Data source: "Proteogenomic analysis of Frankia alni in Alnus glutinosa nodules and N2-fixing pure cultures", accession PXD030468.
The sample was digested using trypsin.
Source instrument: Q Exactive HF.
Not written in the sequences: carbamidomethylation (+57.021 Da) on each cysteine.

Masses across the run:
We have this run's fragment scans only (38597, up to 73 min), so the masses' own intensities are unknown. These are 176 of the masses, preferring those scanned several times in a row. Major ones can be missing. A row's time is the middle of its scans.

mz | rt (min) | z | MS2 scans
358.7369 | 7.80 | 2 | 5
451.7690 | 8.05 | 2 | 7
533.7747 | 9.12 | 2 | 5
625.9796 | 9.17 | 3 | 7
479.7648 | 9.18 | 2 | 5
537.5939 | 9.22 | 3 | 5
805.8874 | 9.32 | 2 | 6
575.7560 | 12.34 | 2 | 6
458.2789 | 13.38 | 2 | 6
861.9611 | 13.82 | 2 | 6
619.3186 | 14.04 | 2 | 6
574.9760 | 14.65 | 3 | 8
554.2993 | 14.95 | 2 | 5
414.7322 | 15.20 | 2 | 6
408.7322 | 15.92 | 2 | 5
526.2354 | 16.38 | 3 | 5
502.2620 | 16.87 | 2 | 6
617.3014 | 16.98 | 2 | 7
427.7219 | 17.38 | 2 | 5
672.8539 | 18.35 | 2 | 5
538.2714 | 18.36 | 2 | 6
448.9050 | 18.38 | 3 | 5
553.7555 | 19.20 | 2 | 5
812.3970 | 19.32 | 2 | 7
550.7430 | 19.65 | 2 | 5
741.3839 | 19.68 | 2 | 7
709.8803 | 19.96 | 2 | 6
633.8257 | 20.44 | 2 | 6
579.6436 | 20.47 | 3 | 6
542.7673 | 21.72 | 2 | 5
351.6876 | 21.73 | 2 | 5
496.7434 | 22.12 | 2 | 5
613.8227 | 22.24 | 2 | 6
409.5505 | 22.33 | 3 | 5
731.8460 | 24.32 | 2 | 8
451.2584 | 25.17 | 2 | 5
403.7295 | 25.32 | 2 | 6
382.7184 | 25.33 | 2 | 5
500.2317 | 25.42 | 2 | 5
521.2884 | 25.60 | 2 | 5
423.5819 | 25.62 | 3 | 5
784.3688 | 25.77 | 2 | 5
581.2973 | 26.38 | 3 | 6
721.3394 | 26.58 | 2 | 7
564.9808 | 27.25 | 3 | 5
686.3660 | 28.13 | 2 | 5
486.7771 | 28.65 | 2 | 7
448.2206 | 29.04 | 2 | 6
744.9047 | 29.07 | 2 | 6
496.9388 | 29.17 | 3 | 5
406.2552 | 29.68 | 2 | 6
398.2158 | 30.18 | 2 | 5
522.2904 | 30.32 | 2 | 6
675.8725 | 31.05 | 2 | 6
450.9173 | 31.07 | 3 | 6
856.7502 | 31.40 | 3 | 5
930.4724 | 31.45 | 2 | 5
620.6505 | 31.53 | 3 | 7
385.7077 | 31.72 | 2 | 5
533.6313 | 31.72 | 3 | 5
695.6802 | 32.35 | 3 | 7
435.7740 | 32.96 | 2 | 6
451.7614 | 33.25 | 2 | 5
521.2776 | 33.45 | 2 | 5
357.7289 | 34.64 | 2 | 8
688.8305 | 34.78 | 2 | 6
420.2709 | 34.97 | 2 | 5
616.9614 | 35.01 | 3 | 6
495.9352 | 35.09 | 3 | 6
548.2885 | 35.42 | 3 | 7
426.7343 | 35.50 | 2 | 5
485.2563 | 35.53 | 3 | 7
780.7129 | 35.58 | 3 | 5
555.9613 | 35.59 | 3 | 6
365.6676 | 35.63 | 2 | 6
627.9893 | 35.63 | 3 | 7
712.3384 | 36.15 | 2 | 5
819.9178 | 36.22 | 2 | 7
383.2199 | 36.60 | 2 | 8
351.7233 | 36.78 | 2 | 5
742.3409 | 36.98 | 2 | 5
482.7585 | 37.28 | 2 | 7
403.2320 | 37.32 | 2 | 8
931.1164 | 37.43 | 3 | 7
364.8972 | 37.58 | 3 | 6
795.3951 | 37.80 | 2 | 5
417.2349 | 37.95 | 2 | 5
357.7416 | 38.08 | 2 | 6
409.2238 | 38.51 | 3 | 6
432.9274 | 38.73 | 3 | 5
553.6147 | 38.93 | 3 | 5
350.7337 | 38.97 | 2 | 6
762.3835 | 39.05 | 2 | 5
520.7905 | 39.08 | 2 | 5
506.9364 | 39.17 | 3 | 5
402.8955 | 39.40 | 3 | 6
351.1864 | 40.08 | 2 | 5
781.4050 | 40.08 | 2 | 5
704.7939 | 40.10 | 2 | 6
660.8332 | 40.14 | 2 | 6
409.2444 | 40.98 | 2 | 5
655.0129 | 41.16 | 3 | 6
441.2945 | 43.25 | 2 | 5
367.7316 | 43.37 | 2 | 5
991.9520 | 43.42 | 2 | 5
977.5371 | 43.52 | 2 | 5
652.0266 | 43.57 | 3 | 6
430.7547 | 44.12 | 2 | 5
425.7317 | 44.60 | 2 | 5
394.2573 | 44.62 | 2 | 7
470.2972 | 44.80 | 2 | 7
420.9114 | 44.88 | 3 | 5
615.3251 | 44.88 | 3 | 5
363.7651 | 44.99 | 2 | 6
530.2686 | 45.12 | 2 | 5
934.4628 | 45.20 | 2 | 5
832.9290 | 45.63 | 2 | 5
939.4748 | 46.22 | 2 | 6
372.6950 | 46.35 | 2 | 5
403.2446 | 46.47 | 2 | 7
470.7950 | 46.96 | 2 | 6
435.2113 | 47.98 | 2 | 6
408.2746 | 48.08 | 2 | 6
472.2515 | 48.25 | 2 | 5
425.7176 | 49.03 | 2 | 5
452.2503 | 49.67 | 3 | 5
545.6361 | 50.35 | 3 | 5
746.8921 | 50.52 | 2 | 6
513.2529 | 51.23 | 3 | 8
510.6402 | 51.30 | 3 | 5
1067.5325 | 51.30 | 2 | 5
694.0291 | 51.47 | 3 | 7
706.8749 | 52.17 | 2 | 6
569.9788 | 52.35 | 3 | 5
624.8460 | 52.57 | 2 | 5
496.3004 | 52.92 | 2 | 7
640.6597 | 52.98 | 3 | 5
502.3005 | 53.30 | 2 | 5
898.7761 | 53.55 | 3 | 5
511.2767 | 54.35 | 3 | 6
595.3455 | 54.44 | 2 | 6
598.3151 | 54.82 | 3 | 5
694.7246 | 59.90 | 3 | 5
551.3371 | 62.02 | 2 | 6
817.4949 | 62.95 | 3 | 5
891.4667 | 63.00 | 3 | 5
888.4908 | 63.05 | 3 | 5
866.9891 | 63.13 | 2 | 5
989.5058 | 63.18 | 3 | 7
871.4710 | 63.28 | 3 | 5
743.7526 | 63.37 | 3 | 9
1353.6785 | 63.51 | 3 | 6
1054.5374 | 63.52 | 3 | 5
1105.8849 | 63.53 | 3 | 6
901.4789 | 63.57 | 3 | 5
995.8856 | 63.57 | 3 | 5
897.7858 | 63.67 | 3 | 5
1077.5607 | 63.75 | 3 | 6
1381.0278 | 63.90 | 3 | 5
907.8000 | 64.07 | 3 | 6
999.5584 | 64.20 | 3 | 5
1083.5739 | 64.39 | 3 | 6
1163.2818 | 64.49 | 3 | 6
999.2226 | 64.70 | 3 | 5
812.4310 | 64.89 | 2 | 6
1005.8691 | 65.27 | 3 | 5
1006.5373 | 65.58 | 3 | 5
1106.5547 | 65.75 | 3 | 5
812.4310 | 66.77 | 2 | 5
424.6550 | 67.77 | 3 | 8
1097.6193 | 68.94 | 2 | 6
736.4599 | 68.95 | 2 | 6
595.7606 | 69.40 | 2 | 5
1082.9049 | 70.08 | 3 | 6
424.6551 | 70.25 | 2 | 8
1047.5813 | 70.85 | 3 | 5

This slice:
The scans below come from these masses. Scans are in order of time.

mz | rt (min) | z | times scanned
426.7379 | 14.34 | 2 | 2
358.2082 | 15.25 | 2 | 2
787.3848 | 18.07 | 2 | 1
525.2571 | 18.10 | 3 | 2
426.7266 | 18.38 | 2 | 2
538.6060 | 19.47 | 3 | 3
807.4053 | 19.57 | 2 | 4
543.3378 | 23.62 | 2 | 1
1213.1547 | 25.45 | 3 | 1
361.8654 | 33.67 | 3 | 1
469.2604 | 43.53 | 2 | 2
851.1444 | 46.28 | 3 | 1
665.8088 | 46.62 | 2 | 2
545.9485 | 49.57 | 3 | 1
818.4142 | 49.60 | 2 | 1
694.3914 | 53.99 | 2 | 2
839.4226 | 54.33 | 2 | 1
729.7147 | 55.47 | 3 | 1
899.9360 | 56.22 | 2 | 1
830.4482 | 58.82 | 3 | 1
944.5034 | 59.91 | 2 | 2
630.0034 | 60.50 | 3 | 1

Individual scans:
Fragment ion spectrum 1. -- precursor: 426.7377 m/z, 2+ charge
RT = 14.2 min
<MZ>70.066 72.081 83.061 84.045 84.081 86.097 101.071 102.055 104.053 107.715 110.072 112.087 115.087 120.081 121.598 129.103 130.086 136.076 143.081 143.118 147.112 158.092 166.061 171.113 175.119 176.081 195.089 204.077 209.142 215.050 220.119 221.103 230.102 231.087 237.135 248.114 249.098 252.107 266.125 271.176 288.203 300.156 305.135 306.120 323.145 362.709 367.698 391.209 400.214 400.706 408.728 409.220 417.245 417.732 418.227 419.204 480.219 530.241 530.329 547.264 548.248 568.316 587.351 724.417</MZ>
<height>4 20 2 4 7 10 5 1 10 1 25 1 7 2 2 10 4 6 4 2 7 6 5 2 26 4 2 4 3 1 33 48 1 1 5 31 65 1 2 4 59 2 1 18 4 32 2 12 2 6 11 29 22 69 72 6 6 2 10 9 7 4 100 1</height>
Peptide call: QHGIEIR
Chance of being right: 99%
Not ruled out: none
Peak identities:
ion	m/z
y1	175.119
y2	288.203
y3	417.245
y4	530.329
y5	587.351
y6^2	362.709
b2	266.125
b3	323.145
y1-NH3	158.092
y2-NH3	271.176
b2-H2O	248.114
b2-NH3	249.098
b3-H2O	305.135
b3-NH3	306.120
b4-NH3	419.204
b5-H2O	547.264
b5-NH3	548.248
a1	101.071
p-H2O^2	417.732
p-NH3^2	418.227
int. GI-CO	143.118
int. GI	171.113
int. HG	195.089
int. GIE	300.156
immonium E-H2O	84.045
immonium L/I	86.097
immonium E	102.055
immonium H	110.072
immonium R-NH3	112.087

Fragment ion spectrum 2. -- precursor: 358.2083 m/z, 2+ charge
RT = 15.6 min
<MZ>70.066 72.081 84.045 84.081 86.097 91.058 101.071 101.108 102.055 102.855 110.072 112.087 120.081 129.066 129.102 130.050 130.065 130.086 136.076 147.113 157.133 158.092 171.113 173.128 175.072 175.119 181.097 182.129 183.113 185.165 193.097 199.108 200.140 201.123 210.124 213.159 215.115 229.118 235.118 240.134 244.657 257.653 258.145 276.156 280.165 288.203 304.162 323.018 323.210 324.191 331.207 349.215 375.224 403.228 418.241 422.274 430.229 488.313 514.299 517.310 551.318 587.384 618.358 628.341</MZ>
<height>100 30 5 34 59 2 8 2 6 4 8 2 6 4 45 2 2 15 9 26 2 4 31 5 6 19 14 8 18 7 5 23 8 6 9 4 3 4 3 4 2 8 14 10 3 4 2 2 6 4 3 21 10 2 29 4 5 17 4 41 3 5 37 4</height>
Peptide call: PTVSVGR
Chance of being right: 95%
Not ruled out: none
Peak identities:
ion	m/z
y1	175.119
y3	331.207
y4	418.241
y5	517.310
y6	618.358
b2	199.108
y1-NH3	158.092
y2-NH3	215.115
b2-H2O	181.097
b3-H2O	280.165
a2	171.113
int. TV-CO	173.128
int. TV-H2O	183.113
int. TV	201.123
immonium P	70.066
immonium V	72.081
immonium R-NH3	112.087

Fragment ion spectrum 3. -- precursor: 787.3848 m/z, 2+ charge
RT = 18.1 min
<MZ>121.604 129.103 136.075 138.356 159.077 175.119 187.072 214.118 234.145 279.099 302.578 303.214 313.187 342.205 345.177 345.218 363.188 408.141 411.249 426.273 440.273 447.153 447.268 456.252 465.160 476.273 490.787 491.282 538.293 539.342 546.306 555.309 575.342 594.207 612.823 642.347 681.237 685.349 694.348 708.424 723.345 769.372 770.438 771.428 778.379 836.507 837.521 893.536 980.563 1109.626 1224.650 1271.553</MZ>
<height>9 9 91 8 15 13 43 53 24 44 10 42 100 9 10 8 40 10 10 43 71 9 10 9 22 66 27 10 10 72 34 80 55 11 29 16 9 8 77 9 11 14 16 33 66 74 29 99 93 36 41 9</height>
Peptide call: GEYDESGPSIVHRK
Chance of being right: 99%
Not ruled out: none
Peak identities:
ion	m/z
y2	303.214
y3	440.273
y4	539.342
y7	836.507
y8	893.536
y8^2	447.268
y9	980.563
y9^2	490.787
y10	1109.626
y10^2	555.309
y11	1224.650
y11^2	612.823
y12^2	694.348
b2	187.072
b4	465.160
b5	594.207
b6	681.237
b12	1271.553
y1-H2O	129.103
y10-H2O^2	546.306
y12-H2O^2	685.349
b4-H2O	447.153
a2	159.077
p-H2O^2	778.379
int. YD	279.099
int. EYD	408.141
immonium Y	136.075

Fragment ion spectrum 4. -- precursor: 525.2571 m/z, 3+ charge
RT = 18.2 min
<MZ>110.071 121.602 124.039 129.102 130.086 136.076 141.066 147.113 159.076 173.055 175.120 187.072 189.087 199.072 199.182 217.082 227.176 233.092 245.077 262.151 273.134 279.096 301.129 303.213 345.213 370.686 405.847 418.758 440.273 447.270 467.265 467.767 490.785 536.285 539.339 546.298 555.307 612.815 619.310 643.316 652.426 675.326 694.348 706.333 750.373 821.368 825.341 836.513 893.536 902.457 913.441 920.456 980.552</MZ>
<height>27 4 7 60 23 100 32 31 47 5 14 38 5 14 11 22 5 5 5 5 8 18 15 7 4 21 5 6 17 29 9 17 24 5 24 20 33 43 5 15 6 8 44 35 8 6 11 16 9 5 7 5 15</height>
Same neutral mass as scan 3, in a different charge state and at about the same time. The peaks in common include that scan's y7, y8, y8^2, y9, y9^2, y10^2, y11^2 and y12^2.
Peptide call: GEYDESGPSIVHRK
Chance of being right: 99%
Not ruled out: none
Peak identities:
ion	m/z
y1	147.113
y2	303.213
y3	440.273
y4	539.339
y5	652.426
y7	836.513
y7^2	418.758
y8	893.536
y8^2	447.270
y9	980.552
y9^2	490.785
y10^2	555.307
y11^2	612.815
y12^2	694.348
b2	187.072
y1-H2O	129.102
y1-NH3	130.086
y10-H2O^2	546.298
a2	159.076
int. ES-CO	189.087
int. ES-H2O	199.072
int. ES	217.082
int. DE	245.077
int. YD	279.096
immonium H	110.071
immonium Y	136.076

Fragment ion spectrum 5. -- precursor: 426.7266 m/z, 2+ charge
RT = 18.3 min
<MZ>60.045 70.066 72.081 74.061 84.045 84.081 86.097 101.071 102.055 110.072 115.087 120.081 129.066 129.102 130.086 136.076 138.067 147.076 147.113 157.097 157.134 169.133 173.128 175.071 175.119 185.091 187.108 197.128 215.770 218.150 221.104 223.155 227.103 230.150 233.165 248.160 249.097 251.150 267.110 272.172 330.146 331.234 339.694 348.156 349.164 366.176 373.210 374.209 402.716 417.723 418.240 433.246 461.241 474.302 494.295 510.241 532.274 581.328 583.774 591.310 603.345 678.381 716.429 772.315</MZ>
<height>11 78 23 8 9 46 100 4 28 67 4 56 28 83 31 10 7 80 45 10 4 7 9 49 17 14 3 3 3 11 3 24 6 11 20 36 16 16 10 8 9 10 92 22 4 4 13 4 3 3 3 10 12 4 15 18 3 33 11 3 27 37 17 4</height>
Peptide call: SSPSYLAK
Chance of being right: 99%
Not ruled out: none
Peak identities:
ion	m/z
y1	147.113
y2	218.150
y3	331.234
y4	494.295
y5	581.328
y6	678.381
y6^2	339.694
b2	175.071
y1-H2O	129.102
y1-NH3	130.086
y7-H2O^2	374.209
a1	60.045
a2	147.076
p-H2O^2	417.723
int. SP-CO	157.097
int. SP	185.091
int. PSY-H2O	330.146
int. PSY	348.156
int. PSYL	461.241
int. PSYLA	532.274
immonium P	70.066
immonium K-NH3	84.081
immonium L/I	86.097
immonium Y	136.076

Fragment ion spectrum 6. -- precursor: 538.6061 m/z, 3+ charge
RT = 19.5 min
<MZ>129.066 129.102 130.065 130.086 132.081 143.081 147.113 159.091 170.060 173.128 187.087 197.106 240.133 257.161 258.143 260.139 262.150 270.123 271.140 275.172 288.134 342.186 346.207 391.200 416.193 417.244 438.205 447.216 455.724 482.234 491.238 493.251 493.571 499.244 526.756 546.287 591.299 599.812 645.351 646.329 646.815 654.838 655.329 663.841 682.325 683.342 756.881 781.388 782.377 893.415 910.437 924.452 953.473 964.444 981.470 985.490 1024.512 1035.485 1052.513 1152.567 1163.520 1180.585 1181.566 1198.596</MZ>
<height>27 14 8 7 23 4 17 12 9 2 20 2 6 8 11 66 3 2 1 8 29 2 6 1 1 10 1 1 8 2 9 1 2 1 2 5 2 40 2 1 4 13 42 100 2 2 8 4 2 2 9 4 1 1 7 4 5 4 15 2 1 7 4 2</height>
Peptide call: TWQGRPENVEAAQK
Chance of being right: 99%
Not ruled out: none
Peak identities:
ion	m/z
y1	147.113
y2	275.172
y3	346.207
y4	417.244
y5	546.287
y6	645.351
y9	985.490
y9^2	493.251
y11^2	599.812
y12^2	663.841
y13^2	756.881
b2	288.134
b3	416.193
y1-H2O	129.102
y1-NH3	130.086
y2-H2O	257.161
y2-NH3	258.143
y11-NH3^2	591.299
y12-H2O^2	654.838
y12-NH3^2	655.329
b2-H2O	270.123
a2	260.139
int. AA	143.081
int. AAQ	271.140
int. QGR	342.186
immonium W	159.091

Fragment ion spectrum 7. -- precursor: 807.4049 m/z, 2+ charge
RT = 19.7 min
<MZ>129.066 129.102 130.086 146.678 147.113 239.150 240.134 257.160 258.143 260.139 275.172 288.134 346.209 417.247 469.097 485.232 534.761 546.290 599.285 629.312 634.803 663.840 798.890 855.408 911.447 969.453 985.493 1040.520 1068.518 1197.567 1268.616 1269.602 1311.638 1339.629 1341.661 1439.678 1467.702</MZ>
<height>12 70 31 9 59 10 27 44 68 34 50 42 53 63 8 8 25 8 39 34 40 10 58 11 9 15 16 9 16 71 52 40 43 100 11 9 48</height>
Same neutral mass as scan 6, in a different charge state and at about the same time. Recurring here: that scan's b2, y1, y2, y3, y4, y5, y9 and y12^2.
Peptide call: TWQGRPENVEAAQK
Chance of being right: 99%
Not ruled out: none
Peak identities:
ion	m/z
y1	147.113
y2	275.172
y3	346.209
y4	417.247
y5	546.290
y9	985.493
y12^2	663.840
b2	288.134
b5	629.312
b7	855.408
b8	969.453
b8^2	485.232
b9	1068.518
b9^2	534.761
b10	1197.567
b10^2	599.285
b11	1268.616
b11^2	634.803
b12	1339.629
b13	1467.702
y1-H2O	129.102
y1-NH3	130.086
y2-H2O	257.160
y2-NH3	258.143
a2	260.139
a9	1040.520
a12	1311.638
p-NH3^2	798.890

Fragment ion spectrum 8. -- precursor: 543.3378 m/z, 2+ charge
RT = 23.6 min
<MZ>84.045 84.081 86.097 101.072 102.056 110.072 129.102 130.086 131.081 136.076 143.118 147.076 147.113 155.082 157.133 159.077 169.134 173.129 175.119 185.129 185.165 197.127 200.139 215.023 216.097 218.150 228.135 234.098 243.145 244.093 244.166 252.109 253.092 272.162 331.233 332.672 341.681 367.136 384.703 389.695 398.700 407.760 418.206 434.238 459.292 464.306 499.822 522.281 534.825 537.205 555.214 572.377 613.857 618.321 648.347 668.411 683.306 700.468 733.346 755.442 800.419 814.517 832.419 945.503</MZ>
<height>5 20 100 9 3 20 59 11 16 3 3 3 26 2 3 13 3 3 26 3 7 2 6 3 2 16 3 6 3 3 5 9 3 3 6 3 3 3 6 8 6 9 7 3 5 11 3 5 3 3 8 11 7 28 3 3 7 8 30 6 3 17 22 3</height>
Peptide call: SAINKLQIAK
Chance of being right: 99%
Not ruled out: none
Peak identities:
ion	m/z
y1	147.113
y2	218.150
y3	331.233
y4	459.292
y5	572.377
y6	700.468
y7	814.517
y7^2	407.760
y8^2	464.306
y9^2	499.822
b2	159.077
b3	272.162
b7	755.442
y1-H2O	129.102
y1-NH3	130.086
y2-H2O	200.139
a2	131.081
a3	244.166
p-NH3^2	534.825
int. AI-CO	157.133
int. AI	185.129
int. IN	228.135
int. NK	243.145
immonium Q-NH3	84.045
immonium K-NH3	84.081
immonium L/I	86.097
immonium Q	101.072

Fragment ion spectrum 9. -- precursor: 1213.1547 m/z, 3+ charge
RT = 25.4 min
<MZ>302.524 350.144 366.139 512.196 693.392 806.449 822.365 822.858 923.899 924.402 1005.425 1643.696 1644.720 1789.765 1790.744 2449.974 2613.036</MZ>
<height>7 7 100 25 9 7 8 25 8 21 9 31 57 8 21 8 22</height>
Peptide call: unknown

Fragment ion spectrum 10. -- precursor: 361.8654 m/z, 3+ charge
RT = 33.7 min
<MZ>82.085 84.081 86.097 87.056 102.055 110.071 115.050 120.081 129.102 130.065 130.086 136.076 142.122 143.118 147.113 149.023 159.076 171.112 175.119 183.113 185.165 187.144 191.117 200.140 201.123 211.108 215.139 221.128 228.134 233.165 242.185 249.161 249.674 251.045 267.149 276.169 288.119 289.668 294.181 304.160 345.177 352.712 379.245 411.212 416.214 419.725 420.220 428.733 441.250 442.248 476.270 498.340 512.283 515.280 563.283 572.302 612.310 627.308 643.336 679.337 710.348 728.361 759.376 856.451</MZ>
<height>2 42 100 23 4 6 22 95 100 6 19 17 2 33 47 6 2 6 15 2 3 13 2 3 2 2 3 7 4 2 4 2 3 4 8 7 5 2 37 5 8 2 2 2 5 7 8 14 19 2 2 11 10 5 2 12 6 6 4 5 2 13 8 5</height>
Peptide call: GGIKTDAFFK
Chance of being right: 99%
Not ruled out: none
Peak identities:
ion	m/z
y1	147.113
y2	294.181
y3	441.250
y3^2	221.128
y4	512.283
y5	627.308
y6	728.361
y7	856.451
y7^2	428.733
b2	115.050
b3	228.134
b6	572.302
b7	643.336
y1-H2O	129.102
y1-NH3	130.086
y2-H2O	276.169
y6-H2O	710.348
y7-H2O^2	419.725
y7-NH3^2	420.220
y8-H2O^2	476.270
a2	87.056
a3	200.140
int. GI-CO	143.118
int. GI	171.112
int. IK	242.185
int. TDA	288.119
int. KTD	345.177
int. KTDA	416.214
immonium K-NH3	84.081
immonium L/I	86.097
immonium F	120.081

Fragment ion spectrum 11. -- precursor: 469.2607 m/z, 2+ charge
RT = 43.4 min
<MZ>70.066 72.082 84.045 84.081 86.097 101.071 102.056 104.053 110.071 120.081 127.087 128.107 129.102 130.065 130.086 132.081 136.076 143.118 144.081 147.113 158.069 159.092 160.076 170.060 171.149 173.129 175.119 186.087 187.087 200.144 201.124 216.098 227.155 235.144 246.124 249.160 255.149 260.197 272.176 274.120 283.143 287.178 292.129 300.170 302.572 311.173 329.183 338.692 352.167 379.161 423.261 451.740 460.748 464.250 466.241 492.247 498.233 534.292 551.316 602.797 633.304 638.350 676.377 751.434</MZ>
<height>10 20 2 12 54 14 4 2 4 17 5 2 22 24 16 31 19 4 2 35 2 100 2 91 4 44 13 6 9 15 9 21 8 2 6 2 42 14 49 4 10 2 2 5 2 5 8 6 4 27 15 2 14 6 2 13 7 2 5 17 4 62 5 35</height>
Peptide call: WLSQYIK
Chance of being right: 99%
Not ruled out: none
Peak identities:
ion	m/z
y1	147.113
y2	260.197
y3	423.261
y4	551.316
y5	638.350
y6	751.434
b2	300.170
y1-H2O	129.102
y1-NH3	130.086
y4-NH3	534.292
b4-NH3	498.233
a2	272.176
p-NH3^2	460.748
int. LS-CO	173.129
int. LS	201.124
int. SQ	216.098
int. QY	292.129
int. LSQ-H2O	311.173
int. LSQ	329.183
int. SQY	379.161
int. LSQY	492.247
immonium Q-NH3	84.045
immonium K-NH3	84.081
immonium L/I	86.097
immonium Q	101.071
immonium Y	136.076
immonium W	159.092

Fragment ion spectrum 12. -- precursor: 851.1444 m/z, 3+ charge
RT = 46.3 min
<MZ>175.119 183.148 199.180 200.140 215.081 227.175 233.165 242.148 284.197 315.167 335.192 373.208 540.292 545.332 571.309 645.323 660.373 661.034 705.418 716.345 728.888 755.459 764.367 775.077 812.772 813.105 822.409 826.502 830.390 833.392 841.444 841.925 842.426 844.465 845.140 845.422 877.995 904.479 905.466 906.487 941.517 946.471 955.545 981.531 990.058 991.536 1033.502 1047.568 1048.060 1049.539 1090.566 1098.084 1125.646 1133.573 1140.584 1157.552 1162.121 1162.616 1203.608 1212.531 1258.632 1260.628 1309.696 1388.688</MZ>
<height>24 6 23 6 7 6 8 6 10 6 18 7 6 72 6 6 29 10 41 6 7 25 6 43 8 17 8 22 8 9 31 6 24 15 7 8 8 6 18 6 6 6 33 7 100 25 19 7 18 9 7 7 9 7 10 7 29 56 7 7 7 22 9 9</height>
Peptide call: LIGATDPQKSEPGTIRGDLAVVVGR selected as M+2
Chance of being right: 90%
Not ruled out: none
Peak identities:
ion	m/z
y1	175.119
y14^2	705.418
y18^2	941.517
y19^2	990.058
y20^2	1047.568
y21^2	1098.084
y23^2	1162.121
y23^3	775.077
y24^3	812.772
b2	227.175
b3	284.197
b6	571.309
b11	1140.584
y19-NH3^2	981.531
a2	199.180
p-H2O^3	844.465
int. IGA	242.148
y24^3 isotope	813.105
y20^2 isotope	1048.060
y23^2 isotope	1162.616

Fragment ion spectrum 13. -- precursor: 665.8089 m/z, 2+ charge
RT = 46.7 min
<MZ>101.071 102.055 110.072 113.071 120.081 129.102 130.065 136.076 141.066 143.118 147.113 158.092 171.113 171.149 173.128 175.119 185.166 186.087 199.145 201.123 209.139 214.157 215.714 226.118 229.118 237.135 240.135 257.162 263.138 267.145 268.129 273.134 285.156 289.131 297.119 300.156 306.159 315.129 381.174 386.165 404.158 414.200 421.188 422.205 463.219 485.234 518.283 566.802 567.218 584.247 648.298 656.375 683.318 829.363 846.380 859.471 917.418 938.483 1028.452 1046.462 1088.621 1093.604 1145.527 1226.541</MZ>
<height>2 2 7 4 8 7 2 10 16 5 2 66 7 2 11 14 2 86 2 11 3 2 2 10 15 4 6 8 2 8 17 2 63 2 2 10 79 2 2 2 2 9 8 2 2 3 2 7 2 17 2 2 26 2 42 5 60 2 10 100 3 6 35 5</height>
Peptide call: NAVEAYVYDMR
Chance of being right: 99%
Not ruled out: none
Peak identities:
ion	m/z
y1	175.119
y2	306.159
y3	421.188
y4	584.247
y5	683.318
y6	846.380
y7	917.418
y8	1046.462
y9	1145.527
b2	186.087
b3	285.156
b4	414.200
b5	485.234
b6	648.298
y2-NH3	289.131
y3-NH3	404.158
y4-NH3	567.218
y8-H2O	1028.452
b3-H2O	267.145
b3-NH3	268.129
a2	158.092
a3	257.162
int. AV-CO	143.118
int. AV	171.113
int. VE-CO	201.123
int. VE	229.118
int. YV	263.138
int. AVE	300.156
int. VEAY	463.219
immonium E	102.055
immonium Y	136.076

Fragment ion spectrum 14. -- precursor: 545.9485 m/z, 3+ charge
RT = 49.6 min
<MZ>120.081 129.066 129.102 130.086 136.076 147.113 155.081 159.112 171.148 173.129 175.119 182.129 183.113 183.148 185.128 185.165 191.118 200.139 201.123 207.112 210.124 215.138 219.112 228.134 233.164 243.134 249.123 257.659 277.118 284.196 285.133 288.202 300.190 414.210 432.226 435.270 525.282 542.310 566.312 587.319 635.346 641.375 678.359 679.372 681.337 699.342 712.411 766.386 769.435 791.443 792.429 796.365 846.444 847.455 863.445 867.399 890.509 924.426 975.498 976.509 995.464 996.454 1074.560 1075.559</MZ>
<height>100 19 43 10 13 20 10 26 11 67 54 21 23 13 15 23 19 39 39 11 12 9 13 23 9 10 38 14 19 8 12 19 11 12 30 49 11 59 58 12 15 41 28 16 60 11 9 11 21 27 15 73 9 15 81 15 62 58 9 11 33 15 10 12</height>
Peptide call: KQWVVAGADDMFIR
Chance of being right: 99%
Not ruled out: none
Peak identities:
ion	m/z
y1	175.119
y2	288.202
y3	435.270
y4	566.312
y5	681.337
y6	796.365
y7	867.399
y8	924.426
y9	995.464
b4	542.310
b5	641.375
b6	712.411
b7	769.435
b2-H2O^2	120.081
b4-NH3	525.282
int. VAG	228.134
int. QWV	414.210

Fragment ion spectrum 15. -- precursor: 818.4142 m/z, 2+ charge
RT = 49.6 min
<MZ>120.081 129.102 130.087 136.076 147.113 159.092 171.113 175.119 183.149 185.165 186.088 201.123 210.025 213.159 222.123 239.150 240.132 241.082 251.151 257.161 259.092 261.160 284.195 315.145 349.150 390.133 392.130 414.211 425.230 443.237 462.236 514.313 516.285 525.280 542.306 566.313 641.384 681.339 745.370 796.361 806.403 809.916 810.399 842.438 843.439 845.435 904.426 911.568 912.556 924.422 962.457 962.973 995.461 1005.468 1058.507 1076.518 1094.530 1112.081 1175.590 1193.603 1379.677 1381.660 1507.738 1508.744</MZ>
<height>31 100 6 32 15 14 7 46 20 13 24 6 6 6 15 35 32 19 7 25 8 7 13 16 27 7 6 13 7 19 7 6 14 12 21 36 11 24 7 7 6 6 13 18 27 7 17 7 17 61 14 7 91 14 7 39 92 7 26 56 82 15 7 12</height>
Same neutral mass as scan 14, in a different charge state and at about the same time. The peaks in common include scan 14's b4, b5, y1, y4, y5, y6, y8 and y9.
Peptide call: KQWVVAGADDMFIR
Chance of being right: 90%
Not ruled out: none
Peak identities:
ion	m/z
y1	175.119
y4	566.313
y5	681.339
y6	796.361
y8	924.422
y9	995.461
y10	1094.530
y11	1193.603
y12	1379.677
y13	1507.738
b2	257.161
b3	443.237
b4	542.306
b5	641.384
y10-H2O	1076.518
y11-H2O	1175.590
y13-H2O^2	745.370
b2-H2O	239.150
b2-NH3	240.132
b3-H2O	425.230
b4-NH3	525.280
a4	514.313
p-NH3^2	809.916
int. VA	171.113
int. FI	261.160
int. QW	315.145
int. QWV	414.211
immonium F	120.081
immonium W	159.092
y13 isotope	1508.744

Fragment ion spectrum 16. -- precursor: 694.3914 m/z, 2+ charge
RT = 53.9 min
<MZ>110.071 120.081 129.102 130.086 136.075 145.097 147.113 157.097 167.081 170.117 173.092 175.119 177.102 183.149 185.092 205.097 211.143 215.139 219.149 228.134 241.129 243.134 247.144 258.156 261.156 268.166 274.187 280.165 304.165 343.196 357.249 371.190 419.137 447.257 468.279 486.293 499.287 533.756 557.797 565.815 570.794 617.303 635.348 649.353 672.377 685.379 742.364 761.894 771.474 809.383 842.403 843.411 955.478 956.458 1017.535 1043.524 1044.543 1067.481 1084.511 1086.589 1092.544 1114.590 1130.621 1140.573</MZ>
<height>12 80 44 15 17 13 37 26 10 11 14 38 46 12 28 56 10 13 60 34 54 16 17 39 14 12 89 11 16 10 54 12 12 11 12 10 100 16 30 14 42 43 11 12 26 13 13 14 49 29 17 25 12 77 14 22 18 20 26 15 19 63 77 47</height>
Peptide call: TRPFDAILAEVR
Chance of being right: 90%
Not ruled out: none
Peak identities:
ion	m/z
y1	175.119
y2	274.187
y7	771.474
y10	1130.621
y10^2	565.815
b2	258.156
b5	617.303
b10	1114.590
b10^2	557.797
y11-NH3^2	635.348
b2-NH3	241.129
a10	1086.589
p-H2O^2	685.379
immonium F	120.081

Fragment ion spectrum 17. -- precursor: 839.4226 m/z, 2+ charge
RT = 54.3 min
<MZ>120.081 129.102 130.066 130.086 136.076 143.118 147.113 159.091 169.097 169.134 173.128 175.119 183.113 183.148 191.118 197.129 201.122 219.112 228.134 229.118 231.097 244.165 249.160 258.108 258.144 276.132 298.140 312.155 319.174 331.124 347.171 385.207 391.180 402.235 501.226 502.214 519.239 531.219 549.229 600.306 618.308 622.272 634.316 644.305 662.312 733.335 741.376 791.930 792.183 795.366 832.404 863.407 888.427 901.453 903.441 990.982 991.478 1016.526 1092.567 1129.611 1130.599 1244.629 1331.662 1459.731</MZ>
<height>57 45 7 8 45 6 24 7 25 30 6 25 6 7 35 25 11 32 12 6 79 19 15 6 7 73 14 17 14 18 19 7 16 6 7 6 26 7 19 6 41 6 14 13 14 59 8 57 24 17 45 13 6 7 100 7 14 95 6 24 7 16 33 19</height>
Peptide call: unidentified

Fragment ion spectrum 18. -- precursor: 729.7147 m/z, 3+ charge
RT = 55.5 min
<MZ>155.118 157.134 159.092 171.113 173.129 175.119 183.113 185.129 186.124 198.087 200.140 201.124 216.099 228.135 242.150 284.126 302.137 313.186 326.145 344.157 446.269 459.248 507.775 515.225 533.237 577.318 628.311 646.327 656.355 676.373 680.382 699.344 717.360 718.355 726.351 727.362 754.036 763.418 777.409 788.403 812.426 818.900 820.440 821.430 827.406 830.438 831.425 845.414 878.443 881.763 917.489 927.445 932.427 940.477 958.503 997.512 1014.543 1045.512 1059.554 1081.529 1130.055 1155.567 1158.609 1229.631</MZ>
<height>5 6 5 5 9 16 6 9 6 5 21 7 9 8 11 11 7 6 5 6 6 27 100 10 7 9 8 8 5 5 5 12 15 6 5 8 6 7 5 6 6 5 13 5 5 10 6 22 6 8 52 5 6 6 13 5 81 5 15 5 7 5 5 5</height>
Peptide call: GGGPTYLAIQSQPPGSVMGTLR
Chance of being right: 99%
Not ruled out: none
Peak identities:
ion	m/z
y1	175.119
y4	446.269
y5	577.318
y6	676.373
y7	763.418
y8	820.440
y9	917.489
y9^2	459.248
y10	1014.543
y10^2	507.775
y12	1229.631
b6	533.237
b7	646.327
b8	717.360
b9	830.438
b10	958.503
y3-H2O^2	186.124
y10-NH3	997.512
b6-H2O	515.225
b7-H2O	628.311
b8-H2O	699.344
b9-H2O	812.426
b10-H2O	940.477
b12-H2O	1155.567
int. LA-CO	157.134
int. LA	185.129
int. QS-H2O	198.087
int. QS	216.099
int. IQ	242.150
int. AIQ	313.186
int. QSQ-H2O	326.145
int. QSQ	344.157

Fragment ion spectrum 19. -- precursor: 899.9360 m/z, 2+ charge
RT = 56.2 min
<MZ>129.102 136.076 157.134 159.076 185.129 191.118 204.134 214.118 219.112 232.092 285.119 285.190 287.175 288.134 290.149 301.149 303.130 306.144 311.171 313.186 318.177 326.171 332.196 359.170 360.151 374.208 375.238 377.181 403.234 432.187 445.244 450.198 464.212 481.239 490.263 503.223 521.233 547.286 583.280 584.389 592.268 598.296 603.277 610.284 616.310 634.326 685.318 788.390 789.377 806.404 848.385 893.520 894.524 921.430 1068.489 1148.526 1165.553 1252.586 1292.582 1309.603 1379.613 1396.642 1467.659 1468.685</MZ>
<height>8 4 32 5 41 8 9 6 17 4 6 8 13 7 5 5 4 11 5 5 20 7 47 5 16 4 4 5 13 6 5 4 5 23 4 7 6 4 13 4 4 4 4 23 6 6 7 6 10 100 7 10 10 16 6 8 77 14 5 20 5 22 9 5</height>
Peptide call: AIFASGSPFDPVQYDGK
Chance of being right: 99%
Not ruled out: none
Peak identities:
ion	m/z
y2	204.134
y5	610.284
y7	806.404
y8	921.430
y10	1165.553
y10^2	583.280
y11	1252.586
y12	1309.603
y13	1396.642
b2	185.129
b3	332.196
b4	403.234
b5	490.263
b6	547.286
y1-H2O	129.102
y3-H2O	301.149
y4-H2O	464.212
y5-H2O	592.268
y7-H2O	788.390
y7-NH3	789.377
y10-NH3	1148.526
y12-NH3	1292.582
y13-NH3	1379.613
b7-H2O	616.310
a2	157.134
a4	375.238
int. AS	159.076
int. FA-CO	191.118
int. FA	219.112
int. SGS	232.092
int. FAS-H2O	288.134
int. ASGS	303.130
int. FAS	306.144
int. PVQYD	603.277
immonium Y	136.076
Another precursor seems to contribute: VGGVIGYDNTLWNGSVVAPPDAPLRK (3+, m/z 899.14): b3 214.118, b4 313.186, y5 584.389, y8 893.520

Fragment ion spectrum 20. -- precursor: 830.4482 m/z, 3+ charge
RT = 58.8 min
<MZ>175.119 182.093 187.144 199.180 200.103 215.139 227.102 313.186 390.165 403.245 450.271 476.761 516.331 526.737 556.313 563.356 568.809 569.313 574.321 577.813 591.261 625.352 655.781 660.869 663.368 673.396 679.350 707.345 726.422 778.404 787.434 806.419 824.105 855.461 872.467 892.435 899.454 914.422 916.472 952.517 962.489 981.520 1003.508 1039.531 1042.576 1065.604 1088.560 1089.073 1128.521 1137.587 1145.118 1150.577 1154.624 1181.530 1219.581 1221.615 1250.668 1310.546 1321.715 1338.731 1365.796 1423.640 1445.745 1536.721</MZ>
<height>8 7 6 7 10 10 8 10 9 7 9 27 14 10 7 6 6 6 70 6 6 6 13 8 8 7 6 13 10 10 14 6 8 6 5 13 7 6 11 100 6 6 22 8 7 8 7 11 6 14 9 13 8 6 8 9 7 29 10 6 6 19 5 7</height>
Peptide call: QAIVDGLRDSVLAFSENVPGTTAK selected as M+1
Chance of being right: 90%
Not ruled out: none
Peak identities:
ion	m/z
y6	574.321
y7	673.396
y8	787.434
y9	916.472
y10	1003.508
y11	1150.577
y12	1221.615
y19^2	981.520
y21^2	1088.560
y22^2	1145.118
b2	200.103
b3	313.186
b11	1154.624
b11^2	577.813
b13	1338.731
y6-H2O	556.313
y9-NH3	899.454
b2-H2O	182.093
b11-NH3	1137.587
b11-H2O^2	568.809
b12-NH3	1250.668
b12-H2O^2	625.352
b13-NH3	1321.715
b13-H2O^2	660.869
b15-NH3^2	778.404
p-H2O^3	824.105
b11-H2O^2 isotope	569.313

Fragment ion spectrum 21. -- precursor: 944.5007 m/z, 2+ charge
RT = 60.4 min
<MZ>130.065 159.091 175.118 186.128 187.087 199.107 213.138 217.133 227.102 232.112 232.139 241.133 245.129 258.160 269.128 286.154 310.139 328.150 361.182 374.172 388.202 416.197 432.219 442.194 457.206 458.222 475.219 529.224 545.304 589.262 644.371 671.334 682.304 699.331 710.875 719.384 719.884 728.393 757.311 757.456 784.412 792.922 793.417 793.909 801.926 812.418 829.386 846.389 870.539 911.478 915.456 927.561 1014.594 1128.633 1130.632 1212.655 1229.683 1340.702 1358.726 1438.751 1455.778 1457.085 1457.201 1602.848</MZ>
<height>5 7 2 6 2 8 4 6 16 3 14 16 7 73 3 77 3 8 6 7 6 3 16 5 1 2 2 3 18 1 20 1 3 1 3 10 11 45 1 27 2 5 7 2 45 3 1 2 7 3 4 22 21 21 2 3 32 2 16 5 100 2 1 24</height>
Peptide call: none found

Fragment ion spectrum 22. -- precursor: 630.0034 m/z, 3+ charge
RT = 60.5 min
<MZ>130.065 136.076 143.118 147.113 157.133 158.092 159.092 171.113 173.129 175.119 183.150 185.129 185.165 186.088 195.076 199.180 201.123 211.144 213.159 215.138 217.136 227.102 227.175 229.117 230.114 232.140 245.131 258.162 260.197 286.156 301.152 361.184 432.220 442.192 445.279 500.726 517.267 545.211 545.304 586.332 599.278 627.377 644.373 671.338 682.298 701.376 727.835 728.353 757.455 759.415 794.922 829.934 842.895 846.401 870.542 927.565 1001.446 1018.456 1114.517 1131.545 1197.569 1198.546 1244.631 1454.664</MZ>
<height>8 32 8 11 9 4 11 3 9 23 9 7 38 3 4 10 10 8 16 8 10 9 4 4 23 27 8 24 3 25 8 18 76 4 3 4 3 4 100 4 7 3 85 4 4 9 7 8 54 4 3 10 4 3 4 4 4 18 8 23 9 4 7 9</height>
Peptide call: no reliable match

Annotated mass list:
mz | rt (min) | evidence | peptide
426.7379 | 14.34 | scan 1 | QHGIEIR
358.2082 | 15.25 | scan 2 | PTVSVGR
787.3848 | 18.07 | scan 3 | GEYDESGPSIVHRK
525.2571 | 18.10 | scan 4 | GEYDESGPSIVHRK
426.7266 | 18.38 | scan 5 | SSPSYLAK
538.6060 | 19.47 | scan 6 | TWQGRPENVEAAQK
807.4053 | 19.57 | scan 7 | TWQGRPENVEAAQK
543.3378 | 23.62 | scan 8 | SAINKLQIAK
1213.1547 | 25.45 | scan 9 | unknown
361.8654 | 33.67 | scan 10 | GGIKTDAFFK
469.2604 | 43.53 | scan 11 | WLSQYIK
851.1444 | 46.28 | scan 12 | LIGATDPQKSEPGTIRGDLAVVVGR selected as M+2
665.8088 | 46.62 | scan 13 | NAVEAYVYDMR
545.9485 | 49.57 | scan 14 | KQWVVAGADDMFIR
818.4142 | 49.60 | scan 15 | KQWVVAGADDMFIR
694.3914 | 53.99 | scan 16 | TRPFDAILAEVR
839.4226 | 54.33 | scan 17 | unknown
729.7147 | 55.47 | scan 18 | GGGPTYLAIQSQPPGSVMGTLR
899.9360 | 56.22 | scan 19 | AIFASGSPFDPVQYDGK
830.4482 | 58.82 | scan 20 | QAIVDGLRDSVLAFSENVPGTTAK selected as M+1
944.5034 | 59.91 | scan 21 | unknown
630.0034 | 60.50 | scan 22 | unknown